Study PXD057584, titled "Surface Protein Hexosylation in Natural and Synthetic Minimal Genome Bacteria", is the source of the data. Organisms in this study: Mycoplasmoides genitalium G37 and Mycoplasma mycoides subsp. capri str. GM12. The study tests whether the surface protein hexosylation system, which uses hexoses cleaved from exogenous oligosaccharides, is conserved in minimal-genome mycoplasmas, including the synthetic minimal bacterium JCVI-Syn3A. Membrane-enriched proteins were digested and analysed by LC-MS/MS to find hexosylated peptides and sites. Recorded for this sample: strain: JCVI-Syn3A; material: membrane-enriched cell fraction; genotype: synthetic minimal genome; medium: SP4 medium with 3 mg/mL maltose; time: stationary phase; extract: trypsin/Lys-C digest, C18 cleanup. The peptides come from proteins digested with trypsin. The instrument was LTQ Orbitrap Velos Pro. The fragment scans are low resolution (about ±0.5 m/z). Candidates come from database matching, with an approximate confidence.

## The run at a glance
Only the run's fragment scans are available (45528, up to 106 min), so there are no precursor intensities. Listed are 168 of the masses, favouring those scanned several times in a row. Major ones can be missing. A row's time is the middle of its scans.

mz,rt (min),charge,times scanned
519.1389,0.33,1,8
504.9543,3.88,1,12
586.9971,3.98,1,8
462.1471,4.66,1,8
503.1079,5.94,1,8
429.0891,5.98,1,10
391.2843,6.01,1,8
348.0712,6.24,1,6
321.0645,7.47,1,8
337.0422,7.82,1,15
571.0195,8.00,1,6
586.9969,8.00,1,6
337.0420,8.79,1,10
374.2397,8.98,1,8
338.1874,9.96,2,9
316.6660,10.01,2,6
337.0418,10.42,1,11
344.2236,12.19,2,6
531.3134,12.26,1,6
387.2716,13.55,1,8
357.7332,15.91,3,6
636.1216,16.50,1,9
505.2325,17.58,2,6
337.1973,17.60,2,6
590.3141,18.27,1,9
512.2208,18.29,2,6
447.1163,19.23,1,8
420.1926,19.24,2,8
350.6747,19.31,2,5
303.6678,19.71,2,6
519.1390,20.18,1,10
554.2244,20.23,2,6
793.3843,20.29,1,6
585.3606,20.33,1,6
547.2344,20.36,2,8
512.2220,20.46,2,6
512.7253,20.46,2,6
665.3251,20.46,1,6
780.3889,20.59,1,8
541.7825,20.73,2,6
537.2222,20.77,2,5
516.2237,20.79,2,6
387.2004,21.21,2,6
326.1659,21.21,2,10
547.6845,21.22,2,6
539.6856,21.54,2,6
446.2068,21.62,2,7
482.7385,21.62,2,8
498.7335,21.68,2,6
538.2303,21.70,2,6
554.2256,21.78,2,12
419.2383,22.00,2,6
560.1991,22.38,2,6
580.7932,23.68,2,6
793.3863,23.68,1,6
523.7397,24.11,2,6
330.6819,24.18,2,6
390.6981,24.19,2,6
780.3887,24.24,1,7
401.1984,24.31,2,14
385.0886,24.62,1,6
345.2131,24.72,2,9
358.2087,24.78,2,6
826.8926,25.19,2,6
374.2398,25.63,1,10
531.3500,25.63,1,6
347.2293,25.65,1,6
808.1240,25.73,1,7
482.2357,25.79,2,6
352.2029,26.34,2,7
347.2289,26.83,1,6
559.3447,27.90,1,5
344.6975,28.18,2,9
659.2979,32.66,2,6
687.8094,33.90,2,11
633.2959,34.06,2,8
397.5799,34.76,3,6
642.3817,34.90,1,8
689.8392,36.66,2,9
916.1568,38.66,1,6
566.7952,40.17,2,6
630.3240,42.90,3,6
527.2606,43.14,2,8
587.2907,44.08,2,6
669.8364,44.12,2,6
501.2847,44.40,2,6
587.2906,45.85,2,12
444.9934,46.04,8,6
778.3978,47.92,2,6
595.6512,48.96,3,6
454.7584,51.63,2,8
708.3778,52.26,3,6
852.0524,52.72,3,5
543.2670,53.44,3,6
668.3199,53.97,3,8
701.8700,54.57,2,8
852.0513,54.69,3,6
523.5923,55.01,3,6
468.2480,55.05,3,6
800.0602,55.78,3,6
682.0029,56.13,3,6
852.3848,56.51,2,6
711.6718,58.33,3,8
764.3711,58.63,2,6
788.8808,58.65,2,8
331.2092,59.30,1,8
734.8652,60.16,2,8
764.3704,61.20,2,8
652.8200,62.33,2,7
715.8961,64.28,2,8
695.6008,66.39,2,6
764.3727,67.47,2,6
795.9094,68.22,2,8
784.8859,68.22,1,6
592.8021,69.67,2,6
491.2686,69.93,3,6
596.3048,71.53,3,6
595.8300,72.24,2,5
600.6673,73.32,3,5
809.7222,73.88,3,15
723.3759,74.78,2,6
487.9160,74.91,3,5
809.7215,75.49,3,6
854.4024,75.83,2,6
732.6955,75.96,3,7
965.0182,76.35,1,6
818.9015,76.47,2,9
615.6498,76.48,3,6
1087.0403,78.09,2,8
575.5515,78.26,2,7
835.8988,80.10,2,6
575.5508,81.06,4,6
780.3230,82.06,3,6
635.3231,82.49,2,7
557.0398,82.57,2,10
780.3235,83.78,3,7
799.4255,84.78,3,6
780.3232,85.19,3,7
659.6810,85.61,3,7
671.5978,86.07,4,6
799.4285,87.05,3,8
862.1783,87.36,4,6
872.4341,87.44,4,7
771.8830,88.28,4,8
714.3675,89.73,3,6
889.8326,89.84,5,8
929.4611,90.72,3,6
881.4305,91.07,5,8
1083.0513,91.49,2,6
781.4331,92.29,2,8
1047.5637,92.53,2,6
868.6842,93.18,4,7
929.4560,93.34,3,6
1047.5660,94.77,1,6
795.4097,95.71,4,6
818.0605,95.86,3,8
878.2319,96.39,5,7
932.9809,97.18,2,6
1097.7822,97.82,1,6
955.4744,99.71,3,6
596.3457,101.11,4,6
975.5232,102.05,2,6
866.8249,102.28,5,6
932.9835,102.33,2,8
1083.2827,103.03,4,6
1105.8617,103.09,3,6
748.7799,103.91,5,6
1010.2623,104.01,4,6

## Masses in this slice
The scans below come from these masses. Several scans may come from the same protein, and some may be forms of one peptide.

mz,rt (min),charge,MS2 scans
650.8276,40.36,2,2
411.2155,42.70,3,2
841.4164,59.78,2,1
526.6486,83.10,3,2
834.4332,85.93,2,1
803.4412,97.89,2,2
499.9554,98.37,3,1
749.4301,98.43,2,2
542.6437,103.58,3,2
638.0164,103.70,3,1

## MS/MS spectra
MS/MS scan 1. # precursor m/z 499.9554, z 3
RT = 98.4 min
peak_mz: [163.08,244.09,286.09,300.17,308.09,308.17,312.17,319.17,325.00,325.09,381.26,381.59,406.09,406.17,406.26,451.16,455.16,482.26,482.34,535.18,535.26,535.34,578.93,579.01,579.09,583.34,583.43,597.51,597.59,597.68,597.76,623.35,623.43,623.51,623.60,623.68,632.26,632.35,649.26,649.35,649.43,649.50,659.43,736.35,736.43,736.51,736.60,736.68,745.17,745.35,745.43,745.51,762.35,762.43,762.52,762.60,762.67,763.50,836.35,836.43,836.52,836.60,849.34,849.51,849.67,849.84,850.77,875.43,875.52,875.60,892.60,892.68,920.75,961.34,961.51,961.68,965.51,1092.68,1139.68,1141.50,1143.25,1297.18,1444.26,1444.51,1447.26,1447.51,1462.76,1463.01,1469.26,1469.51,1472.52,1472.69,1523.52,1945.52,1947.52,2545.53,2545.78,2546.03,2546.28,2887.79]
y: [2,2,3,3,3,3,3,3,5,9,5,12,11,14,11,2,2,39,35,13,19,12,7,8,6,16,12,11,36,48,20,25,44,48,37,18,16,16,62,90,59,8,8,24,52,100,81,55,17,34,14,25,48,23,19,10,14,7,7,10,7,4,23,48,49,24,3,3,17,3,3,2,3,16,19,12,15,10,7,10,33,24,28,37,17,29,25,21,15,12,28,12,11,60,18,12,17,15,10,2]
Peak identities: b3 = 312.17, y3 = 319.17, y6^2 = 325.09, y7^2 = 381.59, y4 = 406.17, b9^2 = 482.26, y5 = 535.26, b6 = 623.51, y6-NH3 = 632.35, y6 = 649.35, b7 = 736.51, y7-NH3 = 745.43, y7 = 762.35, b8 = 849.67, y8 = 875.52, b10 = 1092.68
Putative peptide: TPIVLVIINESDGK (prob. 99%)
From: Metallo-beta-lactamase superfamily protein (TS59_0332, A0AAE2EJF7, Mycoplasma mycoides)

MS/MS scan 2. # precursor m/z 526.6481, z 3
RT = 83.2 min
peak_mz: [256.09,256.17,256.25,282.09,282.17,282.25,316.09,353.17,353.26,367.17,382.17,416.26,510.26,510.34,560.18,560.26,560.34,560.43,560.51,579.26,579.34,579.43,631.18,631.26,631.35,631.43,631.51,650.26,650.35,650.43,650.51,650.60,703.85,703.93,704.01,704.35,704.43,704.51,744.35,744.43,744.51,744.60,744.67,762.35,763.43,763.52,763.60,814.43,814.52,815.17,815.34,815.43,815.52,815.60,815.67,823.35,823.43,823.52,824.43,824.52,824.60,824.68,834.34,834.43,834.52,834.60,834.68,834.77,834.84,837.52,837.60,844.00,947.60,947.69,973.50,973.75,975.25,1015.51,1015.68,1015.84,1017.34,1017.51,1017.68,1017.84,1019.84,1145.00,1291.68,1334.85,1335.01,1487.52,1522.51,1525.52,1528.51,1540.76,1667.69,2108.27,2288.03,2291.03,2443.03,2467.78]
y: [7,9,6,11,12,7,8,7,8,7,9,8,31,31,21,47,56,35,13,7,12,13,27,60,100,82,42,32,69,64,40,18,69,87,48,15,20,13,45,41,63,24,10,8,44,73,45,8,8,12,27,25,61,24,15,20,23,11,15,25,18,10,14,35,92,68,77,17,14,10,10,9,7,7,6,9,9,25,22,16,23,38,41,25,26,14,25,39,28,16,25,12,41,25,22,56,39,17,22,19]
Peak identities: y5^2 = 316.09, b3 = 367.17, b7^2 or y3-H2O = 382.17, b10^2 = 510.26, y4 = 560.34, b5 = 579.43, y5 = 631.35, b6 = 650.35, y6 = 744.51, b7 = 763.52, y7 = 815.52, b8 = 834.52, b9 = 947.60, b12 = 1334.85
Putative peptide: (-17.03)-QRVVIAIALAC(+57.02)RPK (prob. 99%)
From: Oligopeptide/dipeptide ABC transporter, ATP-binding, C-terminal domain protein (TS59_0208, A0AAE2EHC8, Mycoplasma mycoides)

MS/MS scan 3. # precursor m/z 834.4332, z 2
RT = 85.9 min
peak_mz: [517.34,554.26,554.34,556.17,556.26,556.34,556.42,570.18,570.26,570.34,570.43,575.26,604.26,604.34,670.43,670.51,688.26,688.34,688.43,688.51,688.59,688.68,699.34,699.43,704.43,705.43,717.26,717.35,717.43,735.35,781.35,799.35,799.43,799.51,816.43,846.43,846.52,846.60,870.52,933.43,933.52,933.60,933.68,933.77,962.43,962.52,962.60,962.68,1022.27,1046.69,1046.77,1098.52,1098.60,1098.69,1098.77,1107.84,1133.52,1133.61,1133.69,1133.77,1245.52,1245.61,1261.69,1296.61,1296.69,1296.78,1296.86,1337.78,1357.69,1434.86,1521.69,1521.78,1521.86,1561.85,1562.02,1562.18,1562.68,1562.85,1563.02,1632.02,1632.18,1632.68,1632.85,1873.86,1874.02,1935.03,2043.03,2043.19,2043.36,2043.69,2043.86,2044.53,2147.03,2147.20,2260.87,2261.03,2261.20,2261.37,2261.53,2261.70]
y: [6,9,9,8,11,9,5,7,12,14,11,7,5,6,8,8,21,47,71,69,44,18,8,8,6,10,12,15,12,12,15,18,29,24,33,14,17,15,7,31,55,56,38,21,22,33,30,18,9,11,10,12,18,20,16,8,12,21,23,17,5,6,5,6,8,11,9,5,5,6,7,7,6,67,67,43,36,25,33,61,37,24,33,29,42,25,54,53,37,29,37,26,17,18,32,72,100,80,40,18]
Peak identities: b4-H2O = 517.34, b5-H2O = 604.34, y6-H2O = 670.43, y6 = 688.43, y13^2 = 705.43, b6-H2O = 717.35, b6 = 735.35, y8 = 846.52, y9 = 933.60, b9-H2O = 962.52, y10 = 1046.69, y11 = 1133.69, b12 = 1261.69, y12 = 1296.78, b13-NH3 = 1357.69, b14 = 1521.69
Putative peptide: EELYSISGTPPSLFK (prob. 90%)
From: Oligopeptide/dipeptide ABC transporter, ATP-binding, C-terminal domain protein (TS59_0208, A0AAE2EHC8, Mycoplasma mycoides)

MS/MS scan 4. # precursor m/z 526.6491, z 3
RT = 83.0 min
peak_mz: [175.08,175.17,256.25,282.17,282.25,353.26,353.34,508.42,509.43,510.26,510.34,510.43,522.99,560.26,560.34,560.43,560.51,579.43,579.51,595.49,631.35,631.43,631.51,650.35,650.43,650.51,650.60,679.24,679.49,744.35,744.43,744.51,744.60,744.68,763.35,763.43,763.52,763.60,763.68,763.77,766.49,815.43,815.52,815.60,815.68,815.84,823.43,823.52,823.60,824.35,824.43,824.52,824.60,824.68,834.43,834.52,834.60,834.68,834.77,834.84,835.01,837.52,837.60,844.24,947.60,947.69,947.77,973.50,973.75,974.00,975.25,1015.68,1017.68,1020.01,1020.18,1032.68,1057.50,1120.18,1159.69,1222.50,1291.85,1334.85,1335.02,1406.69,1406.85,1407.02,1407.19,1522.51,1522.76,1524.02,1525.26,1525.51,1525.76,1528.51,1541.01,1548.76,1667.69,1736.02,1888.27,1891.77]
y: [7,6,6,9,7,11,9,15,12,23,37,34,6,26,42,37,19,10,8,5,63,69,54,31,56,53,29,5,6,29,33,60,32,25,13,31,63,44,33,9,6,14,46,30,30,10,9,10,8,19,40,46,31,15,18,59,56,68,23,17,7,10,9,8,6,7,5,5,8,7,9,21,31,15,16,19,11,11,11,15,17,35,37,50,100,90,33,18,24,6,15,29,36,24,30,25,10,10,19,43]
Same precursor as scan 2 and at about the same time. Recurring here: scan 2's b8, b9, b10^2, b12, y4, y5, y6 and y7.
Peak identities: b3-H2O^2 = 175.17, b10^2 = 510.26, y4 = 560.34, b5 = 579.43, y5 = 631.43, b6 = 650.43, y6 = 744.51, b7 = 763.52, y7 = 815.52, b8 = 834.68, b9 = 947.69, b12 = 1334.85
Putative peptide: (-17.03)-QRVVIAIALAC(+57.02)RPK (prob. 90%)
From: Oligopeptide/dipeptide ABC transporter, ATP-binding, C-terminal domain protein (TS59_0208, A0AAE2EHC8, Mycoplasma mycoides)

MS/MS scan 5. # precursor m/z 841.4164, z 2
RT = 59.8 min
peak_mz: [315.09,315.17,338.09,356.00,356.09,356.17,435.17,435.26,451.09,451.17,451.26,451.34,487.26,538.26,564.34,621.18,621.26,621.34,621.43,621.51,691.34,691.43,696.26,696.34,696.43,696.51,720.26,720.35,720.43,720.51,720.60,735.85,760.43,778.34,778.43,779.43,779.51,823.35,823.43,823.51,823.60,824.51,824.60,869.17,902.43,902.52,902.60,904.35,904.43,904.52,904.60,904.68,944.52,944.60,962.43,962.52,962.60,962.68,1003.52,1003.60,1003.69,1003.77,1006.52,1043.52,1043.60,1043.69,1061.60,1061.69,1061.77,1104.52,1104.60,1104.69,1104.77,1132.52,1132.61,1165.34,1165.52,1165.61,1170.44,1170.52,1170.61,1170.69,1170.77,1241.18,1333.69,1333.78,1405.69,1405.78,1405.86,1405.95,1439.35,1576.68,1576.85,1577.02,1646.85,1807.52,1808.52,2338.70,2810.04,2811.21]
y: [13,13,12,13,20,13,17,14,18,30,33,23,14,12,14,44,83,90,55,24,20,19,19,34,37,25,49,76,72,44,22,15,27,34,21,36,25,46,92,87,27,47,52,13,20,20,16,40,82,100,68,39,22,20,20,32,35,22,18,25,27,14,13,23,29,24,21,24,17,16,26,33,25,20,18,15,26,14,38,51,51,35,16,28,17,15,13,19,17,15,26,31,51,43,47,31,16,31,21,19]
Peak identities: y5 = 435.17, y6 = 564.34, y7 = 621.34, y8 = 720.35, b7-H2O = 760.43, b7 = 778.34, y10 = 904.52, b9-H2O = 944.52, b9 = 962.60, y11 = 1003.69, b10-H2O = 1043.60, b10 = 1061.69, y12 = 1104.69, y15 = 1405.78
Putative peptide: IYDGETVAIVGESGSGK (prob. 90%)
From: Oligopeptide/dipeptide ABC transporter, ATP-binding, C-terminal domain protein (TS59_0208, A0AAE2EHC8, Mycoplasma mycoides)

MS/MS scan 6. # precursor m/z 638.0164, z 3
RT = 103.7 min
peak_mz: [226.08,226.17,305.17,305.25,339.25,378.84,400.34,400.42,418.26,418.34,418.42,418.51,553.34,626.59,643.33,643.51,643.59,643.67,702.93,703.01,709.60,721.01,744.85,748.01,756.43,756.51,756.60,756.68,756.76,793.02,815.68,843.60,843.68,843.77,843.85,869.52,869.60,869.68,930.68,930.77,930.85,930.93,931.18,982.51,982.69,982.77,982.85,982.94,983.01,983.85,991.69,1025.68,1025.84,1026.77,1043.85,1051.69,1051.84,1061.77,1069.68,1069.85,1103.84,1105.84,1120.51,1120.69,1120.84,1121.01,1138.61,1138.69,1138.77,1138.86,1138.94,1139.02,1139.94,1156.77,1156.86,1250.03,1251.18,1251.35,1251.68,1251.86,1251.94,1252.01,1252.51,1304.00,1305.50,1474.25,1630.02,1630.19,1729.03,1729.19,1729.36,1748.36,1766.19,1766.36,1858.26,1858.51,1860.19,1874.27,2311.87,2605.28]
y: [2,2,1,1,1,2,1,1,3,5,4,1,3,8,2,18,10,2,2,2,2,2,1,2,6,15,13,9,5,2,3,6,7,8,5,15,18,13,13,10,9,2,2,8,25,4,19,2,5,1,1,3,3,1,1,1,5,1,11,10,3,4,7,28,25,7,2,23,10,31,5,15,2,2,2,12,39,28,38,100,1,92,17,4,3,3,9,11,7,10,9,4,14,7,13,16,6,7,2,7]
Peak identities: y4 = 418.34, b11-H2O^2 or y6-NH3 = 626.59, y6 = 643.51, b6 = 756.51, y7 = 756.60, y8 = 843.77, b7 = 869.60, y9 = 930.68, b8 = 982.69, y10-H2O = 1025.84, y10-H2O isotope = 1026.77, y10 = 1043.85, b9 = 1069.68, b10-H2O = 1138.69, y11-H2O = 1138.94, b11-H2O = 1251.86, b16 = 1766.19
Putative peptide: HPYTWALLSSLPQLGTK (prob. 90%)
From: Oligopeptide/dipeptide ABC transporter, ATP-binding, C-terminal domain protein (TS59_0208, A0AAE2EHC8, Mycoplasma mycoides)

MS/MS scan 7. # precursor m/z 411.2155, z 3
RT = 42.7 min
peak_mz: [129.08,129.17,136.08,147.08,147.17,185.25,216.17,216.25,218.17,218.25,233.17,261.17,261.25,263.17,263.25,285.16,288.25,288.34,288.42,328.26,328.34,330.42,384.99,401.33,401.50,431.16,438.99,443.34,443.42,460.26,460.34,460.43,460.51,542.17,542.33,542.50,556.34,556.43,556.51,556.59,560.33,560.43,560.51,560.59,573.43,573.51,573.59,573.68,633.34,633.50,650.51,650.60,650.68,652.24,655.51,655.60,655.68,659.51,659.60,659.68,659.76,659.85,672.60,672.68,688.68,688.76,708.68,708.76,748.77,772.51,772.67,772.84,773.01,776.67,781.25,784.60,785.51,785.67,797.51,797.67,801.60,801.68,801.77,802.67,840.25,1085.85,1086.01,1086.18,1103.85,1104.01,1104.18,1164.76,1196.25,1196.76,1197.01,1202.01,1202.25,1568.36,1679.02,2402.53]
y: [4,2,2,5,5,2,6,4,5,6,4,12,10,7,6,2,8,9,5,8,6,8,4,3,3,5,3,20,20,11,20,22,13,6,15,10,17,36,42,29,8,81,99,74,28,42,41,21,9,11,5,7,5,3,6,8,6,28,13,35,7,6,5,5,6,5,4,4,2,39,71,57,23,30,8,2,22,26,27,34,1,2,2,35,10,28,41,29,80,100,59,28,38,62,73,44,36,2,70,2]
Peak identities: y5^2 = 330.42, b7^2 = 401.33, b4-NH3 = 443.34, b4 = 460.43, y4-H2O = 542.50, b5-NH3 = 556.59, y4 = 560.51, b5 = 573.51, b6-NH3 = 655.60, y5 = 659.68, b6 = 672.60, y6 = 772.67, b7 = 801.68, b9 = 1086.01, y9 = 1104.01
Putative peptide: KDTDLVEFHK (prob. 90%)
From: Oligopeptide/dipeptide ABC transporter, ATP-binding, C-terminal domain protein (TS59_0208, A0AAE2EHC8, Mycoplasma mycoides)

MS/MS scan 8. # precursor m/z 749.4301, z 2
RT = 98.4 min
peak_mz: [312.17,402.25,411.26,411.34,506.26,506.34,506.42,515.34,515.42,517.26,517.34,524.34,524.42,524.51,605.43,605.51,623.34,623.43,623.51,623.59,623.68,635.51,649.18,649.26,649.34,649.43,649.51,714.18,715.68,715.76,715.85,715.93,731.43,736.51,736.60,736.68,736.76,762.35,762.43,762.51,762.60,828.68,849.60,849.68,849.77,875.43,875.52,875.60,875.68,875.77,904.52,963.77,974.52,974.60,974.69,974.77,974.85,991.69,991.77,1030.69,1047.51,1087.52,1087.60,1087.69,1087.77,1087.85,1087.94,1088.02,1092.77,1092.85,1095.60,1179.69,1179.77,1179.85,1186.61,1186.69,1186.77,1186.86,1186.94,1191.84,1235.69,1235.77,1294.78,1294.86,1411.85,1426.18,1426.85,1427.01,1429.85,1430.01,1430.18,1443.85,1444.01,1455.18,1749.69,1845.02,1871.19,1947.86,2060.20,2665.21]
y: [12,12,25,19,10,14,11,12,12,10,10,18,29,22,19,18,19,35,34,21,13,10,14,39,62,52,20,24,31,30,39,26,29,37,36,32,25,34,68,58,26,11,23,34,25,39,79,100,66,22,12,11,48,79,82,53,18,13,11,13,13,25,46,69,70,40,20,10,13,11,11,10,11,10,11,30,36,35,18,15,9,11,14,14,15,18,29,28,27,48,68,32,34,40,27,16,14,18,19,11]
The same neutral mass as scan 1, in a different charge state and at about the same time. The peaks in common include scan 1's b3, b6, b7, b8, b10, y6, y7 and y8.
Peak identities: b3 = 312.17, b4 = 411.26, b5-H2O = 506.34, y5-H2O = 517.26, b5 = 524.42, b6-H2O = 605.43, b6 = 623.43, y6 = 649.34, b7 = 736.51, y7 = 762.43, b8 = 849.68, y8 = 875.60, b9 = 963.77, y9 = 974.69, y10 = 1087.77, b10 = 1092.77, b11 = 1179.77, y11 = 1186.77, b12 = 1294.78
Putative peptide: TPIVLVIINESDGK (prob. 90%)
From: Metallo-beta-lactamase superfamily protein (TS59_0332, A0AAE2EJF7, Mycoplasma mycoides)

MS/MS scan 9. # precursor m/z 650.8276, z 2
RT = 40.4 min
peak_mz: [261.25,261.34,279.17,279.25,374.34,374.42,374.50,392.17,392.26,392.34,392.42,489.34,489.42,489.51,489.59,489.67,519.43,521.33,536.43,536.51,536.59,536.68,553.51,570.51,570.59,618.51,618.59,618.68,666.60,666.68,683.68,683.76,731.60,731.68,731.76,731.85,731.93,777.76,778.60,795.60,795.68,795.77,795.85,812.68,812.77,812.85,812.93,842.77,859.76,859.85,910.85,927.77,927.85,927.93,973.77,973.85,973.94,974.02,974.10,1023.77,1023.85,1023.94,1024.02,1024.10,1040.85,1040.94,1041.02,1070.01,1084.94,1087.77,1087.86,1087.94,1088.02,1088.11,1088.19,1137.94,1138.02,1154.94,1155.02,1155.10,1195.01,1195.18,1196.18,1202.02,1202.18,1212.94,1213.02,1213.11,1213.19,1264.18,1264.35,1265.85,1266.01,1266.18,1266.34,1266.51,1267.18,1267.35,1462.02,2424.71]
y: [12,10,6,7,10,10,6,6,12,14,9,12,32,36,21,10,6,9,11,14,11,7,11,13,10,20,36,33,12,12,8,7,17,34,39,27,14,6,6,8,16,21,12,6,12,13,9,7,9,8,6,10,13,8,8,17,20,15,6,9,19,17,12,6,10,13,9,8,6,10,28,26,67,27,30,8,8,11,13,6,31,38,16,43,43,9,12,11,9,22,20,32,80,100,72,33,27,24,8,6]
Peak identities: y2 = 261.25, y3 = 374.42, y4 = 489.51, b5-NH3 = 553.51, b5 = 570.51, y5 = 618.59, b6-NH3 = 666.68, b6 = 683.68, y6 = 731.76, b7-NH3 = 795.77, b7 = 812.85, y7-NH3 = 842.77, y7 = 859.76, b8-NH3 = 910.85, b8 = 927.85, y8 = 973.94, b9-NH3 = 1023.85, b9 = 1040.94, y9 = 1088.02, b10-NH3 = 1137.94, b10 = 1155.02, y10 = 1202.02
Putative peptide: VNNNQLEDINK (prob. 90%)
From: Oligopeptide/dipeptide ABC transporter, ATP-binding, C-terminal domain protein (TS59_0208, A0AAE2EHC8, Mycoplasma mycoides)

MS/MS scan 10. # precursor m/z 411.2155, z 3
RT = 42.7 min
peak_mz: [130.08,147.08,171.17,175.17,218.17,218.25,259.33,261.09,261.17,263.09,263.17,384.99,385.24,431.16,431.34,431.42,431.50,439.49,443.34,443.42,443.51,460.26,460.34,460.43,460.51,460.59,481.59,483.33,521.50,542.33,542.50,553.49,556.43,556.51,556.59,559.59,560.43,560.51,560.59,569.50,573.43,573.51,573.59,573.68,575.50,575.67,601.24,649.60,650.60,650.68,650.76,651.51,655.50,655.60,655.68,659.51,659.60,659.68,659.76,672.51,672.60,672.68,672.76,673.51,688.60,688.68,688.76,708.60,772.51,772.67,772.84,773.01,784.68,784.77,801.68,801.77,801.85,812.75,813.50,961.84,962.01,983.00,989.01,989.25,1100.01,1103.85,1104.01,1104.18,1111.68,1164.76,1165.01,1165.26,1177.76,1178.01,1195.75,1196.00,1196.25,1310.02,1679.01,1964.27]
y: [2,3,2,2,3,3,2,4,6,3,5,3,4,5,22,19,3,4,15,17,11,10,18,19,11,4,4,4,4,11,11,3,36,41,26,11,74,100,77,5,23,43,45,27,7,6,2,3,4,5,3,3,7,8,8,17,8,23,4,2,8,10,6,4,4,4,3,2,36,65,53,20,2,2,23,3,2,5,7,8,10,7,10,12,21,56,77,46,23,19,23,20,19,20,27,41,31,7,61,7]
The same precursor as scan 7 and at about the same time. Recurring here: scan 7's b4, b5, b6, b7, y4, y5, y6 and y9.
Peak identities: y3 = 431.34, b4-NH3 = 443.42, b4 = 460.43, y4-H2O = 542.50, y4 = 560.51, b5 = 573.59, b6-NH3 = 655.60, y5 = 659.68, b6 = 672.68, y6 = 772.67, b7-NH3 = 784.68, b7 = 801.68, y9 = 1104.01
Putative peptide: KDTDLVEFHK (prob. 90%)
From: Oligopeptide/dipeptide ABC transporter, ATP-binding, C-terminal domain protein (TS59_0208, A0AAE2EHC8, Mycoplasma mycoides)

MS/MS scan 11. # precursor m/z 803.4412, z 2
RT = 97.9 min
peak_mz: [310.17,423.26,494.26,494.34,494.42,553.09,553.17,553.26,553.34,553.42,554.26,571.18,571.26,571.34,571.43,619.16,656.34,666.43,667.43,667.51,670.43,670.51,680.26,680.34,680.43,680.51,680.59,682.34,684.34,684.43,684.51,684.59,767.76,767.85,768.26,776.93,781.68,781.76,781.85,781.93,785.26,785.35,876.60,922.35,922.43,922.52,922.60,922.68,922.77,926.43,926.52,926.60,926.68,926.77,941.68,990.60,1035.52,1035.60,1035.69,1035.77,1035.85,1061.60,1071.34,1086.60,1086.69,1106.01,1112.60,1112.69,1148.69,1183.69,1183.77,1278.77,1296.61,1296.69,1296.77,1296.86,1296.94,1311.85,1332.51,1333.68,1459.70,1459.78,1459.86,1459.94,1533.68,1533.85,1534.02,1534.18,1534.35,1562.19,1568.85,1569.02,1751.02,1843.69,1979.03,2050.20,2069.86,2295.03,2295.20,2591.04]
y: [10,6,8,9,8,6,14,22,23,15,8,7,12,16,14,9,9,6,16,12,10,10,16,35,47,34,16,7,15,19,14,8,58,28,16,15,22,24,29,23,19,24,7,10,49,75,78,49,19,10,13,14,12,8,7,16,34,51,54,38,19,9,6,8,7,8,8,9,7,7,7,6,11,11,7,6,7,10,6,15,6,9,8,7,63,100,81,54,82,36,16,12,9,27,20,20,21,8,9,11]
Peak identities: y2 = 310.17, y3 = 423.26, y4 = 494.34, b5-H2O = 553.34, b5 = 571.34, a6 = 656.34, b6-H2O = 666.43, b6-NH3 = 667.43, y6 = 680.43, y12^2 = 682.34, b6 = 684.43, y8 = 922.60, b8 = 926.60, y9 = 1035.69, b10 = 1112.69, y10 = 1148.69, b11 = 1183.77, b12-H2O = 1278.77, b12 = 1296.69, b13 = 1459.78
Putative peptide: EITNLILEGQ(+0.98)ALYK (prob. 90%)
From: Metallo-beta-lactamase superfamily protein (TS59_0332, A0AAE2EJF7, Mycoplasma mycoides)

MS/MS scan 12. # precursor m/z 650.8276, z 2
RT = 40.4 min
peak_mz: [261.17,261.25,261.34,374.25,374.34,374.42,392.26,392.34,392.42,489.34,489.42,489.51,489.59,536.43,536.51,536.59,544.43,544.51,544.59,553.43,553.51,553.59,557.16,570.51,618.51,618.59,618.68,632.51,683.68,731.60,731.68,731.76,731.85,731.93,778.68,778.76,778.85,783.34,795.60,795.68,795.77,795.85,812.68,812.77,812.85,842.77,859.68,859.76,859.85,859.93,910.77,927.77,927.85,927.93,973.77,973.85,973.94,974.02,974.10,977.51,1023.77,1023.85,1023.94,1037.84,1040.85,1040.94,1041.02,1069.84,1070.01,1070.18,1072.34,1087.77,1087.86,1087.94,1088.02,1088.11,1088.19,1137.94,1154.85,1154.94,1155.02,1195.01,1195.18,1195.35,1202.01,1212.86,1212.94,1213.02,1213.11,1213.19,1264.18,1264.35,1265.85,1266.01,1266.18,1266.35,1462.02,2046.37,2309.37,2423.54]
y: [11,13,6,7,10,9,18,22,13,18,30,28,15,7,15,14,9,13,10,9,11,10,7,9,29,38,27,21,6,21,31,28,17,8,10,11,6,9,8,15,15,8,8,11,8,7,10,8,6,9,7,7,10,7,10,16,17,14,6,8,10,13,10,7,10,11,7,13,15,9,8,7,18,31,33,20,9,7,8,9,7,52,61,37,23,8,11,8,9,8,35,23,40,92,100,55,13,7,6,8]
Same precursor as scan 9 and at about the same time. Recurring here: scan 9's y3, y4, y5, y6, y7, y8, y9 and y10.
Peak identities: y2 = 261.25, y3 = 374.34, y4 = 489.42, y9^2 = 544.51, b5-NH3 = 553.51, b5 = 570.51, y5 = 618.59, b6 = 683.68, y6 = 731.68, b7-NH3 = 795.77, b7 = 812.77, y7-NH3 = 842.77, y7 = 859.68, b8-NH3 = 910.77, b8 = 927.85, y8 = 973.94, b9-NH3 = 1023.85, b9 = 1040.94, y9-H2O = 1069.84, y9 = 1088.02, b10-NH3 = 1137.94, b10 = 1154.94, y10 = 1202.01
Putative peptide: VNNNQLEDINK (prob. 90%)
From: Oligopeptide/dipeptide ABC transporter, ATP-binding, C-terminal domain protein (TS59_0208, A0AAE2EHC8, Mycoplasma mycoides)

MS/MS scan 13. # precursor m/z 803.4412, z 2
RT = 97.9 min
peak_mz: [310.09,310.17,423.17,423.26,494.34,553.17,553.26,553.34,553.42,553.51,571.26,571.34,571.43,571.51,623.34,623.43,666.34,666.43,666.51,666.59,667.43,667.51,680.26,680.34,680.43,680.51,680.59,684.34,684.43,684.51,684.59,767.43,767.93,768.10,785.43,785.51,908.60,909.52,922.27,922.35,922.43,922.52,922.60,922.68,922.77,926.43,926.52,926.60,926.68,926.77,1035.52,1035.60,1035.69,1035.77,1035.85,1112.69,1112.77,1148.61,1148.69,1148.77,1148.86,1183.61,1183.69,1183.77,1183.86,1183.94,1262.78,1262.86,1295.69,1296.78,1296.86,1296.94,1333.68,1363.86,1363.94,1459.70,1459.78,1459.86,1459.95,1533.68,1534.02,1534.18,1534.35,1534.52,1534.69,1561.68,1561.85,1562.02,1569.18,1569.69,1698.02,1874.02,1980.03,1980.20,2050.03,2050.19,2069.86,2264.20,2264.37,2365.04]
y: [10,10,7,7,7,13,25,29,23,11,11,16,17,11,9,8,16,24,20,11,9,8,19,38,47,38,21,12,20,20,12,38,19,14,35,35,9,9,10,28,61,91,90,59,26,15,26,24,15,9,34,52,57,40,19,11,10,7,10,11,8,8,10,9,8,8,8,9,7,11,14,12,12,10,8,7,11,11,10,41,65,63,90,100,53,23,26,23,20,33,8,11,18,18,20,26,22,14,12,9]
The same precursor as scan 11 and at about the same time. Recurring here: scan 11's b13, y2, y3, y4, y6, y8, y9 and y10.
Peak identities: y2 = 310.09, y3 = 423.17, y4 = 494.34, b5-H2O = 553.34, b5 = 571.43, y5 = 623.34, b6-H2O = 666.43, y6 = 680.43, b6 = 684.51, b8-H2O = 908.60, b8-NH3 = 909.52, y8 = 922.52, b8 = 926.52, y9 = 1035.69, b10 = 1112.69, y10 = 1148.77, b11 = 1183.69, y11 = 1262.86, b12 = 1296.86, y12 = 1363.86, b13 = 1459.78
Putative peptide: EITNLILEGQ(+0.98)ALYK (prob. 90%)
From: Metallo-beta-lactamase superfamily protein (TS59_0332, A0AAE2EJF7, Mycoplasma mycoides)

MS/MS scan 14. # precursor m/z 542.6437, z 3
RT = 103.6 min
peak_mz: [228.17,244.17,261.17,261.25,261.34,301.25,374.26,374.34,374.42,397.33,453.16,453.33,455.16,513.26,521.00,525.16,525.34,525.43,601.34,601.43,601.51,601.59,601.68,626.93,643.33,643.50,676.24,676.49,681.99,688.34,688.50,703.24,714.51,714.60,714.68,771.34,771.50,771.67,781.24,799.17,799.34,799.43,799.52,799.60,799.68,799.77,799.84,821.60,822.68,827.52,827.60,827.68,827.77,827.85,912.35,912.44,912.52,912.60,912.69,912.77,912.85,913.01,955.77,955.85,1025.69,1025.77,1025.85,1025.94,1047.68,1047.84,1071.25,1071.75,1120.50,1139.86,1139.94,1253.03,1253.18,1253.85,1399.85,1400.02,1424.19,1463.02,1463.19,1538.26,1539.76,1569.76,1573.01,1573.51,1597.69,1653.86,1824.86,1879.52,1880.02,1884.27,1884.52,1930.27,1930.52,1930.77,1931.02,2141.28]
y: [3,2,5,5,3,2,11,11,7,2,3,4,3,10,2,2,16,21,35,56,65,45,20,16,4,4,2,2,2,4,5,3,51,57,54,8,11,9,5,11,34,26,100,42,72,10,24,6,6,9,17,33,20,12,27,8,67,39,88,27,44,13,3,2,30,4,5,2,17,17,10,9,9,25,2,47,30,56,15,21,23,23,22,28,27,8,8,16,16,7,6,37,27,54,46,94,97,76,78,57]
Peak identities: y2 = 261.17, y5^2 = 301.25, y3 = 374.34, b7^2 = 513.26, y5 = 601.51, b9^2 = 626.93, a4 = 643.50, y6 = 714.60, a5 = 771.50, b5 = 799.52, y7 = 827.68, b6 = 912.69, y8 = 955.77, b7 = 1025.69, b8 = 1139.86, b9 = 1253.03
Putative peptide: (+57.02)-FRYFQIINLINK (prob. 30%)
From: Oligopeptide/dipeptide ABC transporter, ATP-binding, C-terminal domain protein (TS59_0208, A0AAE2EHC8, Mycoplasma mycoides), if the peptide is right

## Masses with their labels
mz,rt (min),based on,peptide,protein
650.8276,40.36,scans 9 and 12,VNNNQLEDINK,"Oligopeptide/dipeptide ABC transporter, ATP-binding, C-terminal domain protein (A0AAE2EHC8)"
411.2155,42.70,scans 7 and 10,KDTDLVEFHK,"Oligopeptide/dipeptide ABC transporter, ATP-binding, C-terminal domain protein (A0AAE2EHC8)"
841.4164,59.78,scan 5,IYDGETVAIVGESGSGK,"Oligopeptide/dipeptide ABC transporter, ATP-binding, C-terminal domain protein (A0AAE2EHC8)"
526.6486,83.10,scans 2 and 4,(-17.03)-QRVVIAIALAC(+57.02)RPK,"Oligopeptide/dipeptide ABC transporter, ATP-binding, C-terminal domain protein (A0AAE2EHC8)"
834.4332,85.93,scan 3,EELYSISGTPPSLFK,"Oligopeptide/dipeptide ABC transporter, ATP-binding, C-terminal domain protein (A0AAE2EHC8)"
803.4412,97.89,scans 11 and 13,EITNLILEGQ(+0.98)ALYK,Metallo-beta-lactamase superfamily protein (A0AAE2EJF7)
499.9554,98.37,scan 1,TPIVLVIINESDGK,Metallo-beta-lactamase superfamily protein (A0AAE2EJF7)
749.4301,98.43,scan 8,TPIVLVIINESDGK,Metallo-beta-lactamase superfamily protein (A0AAE2EJF7)
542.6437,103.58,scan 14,(+57.02)-FRYFQIINLINK (only a guess),"Oligopeptide/dipeptide ABC transporter, ATP-binding, C-terminal domain protein (A0AAE2EHC8), if the peptide is right"
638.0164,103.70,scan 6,HPYTWALLSSLPQLGTK,"Oligopeptide/dipeptide ABC transporter, ATP-binding, C-terminal domain protein (A0AAE2EHC8)"

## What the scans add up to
- Scans 1, 8, 11 and 13: 2 peptides of Metallo-beta-lactamase superfamily protein (TS59_0332, A0AAE2EJF7, Mycoplasma mycoides). These scans cover residues 502-515 and 545-558 of its 583 residues.
- Scans 2, 3, 4, 5, 6, 7, 9, 10 and 12: 6 peptides of Oligopeptide/dipeptide ABC transporter, ATP-binding, C-terminal domain protein (TS59_0208, A0AAE2EHC8, Mycoplasma mycoides). These scans cover residues 32-48, 88-97, 228-238, 381-394, 468-484 and 486-500 of its 566 residues. Scan 14 may belong here too.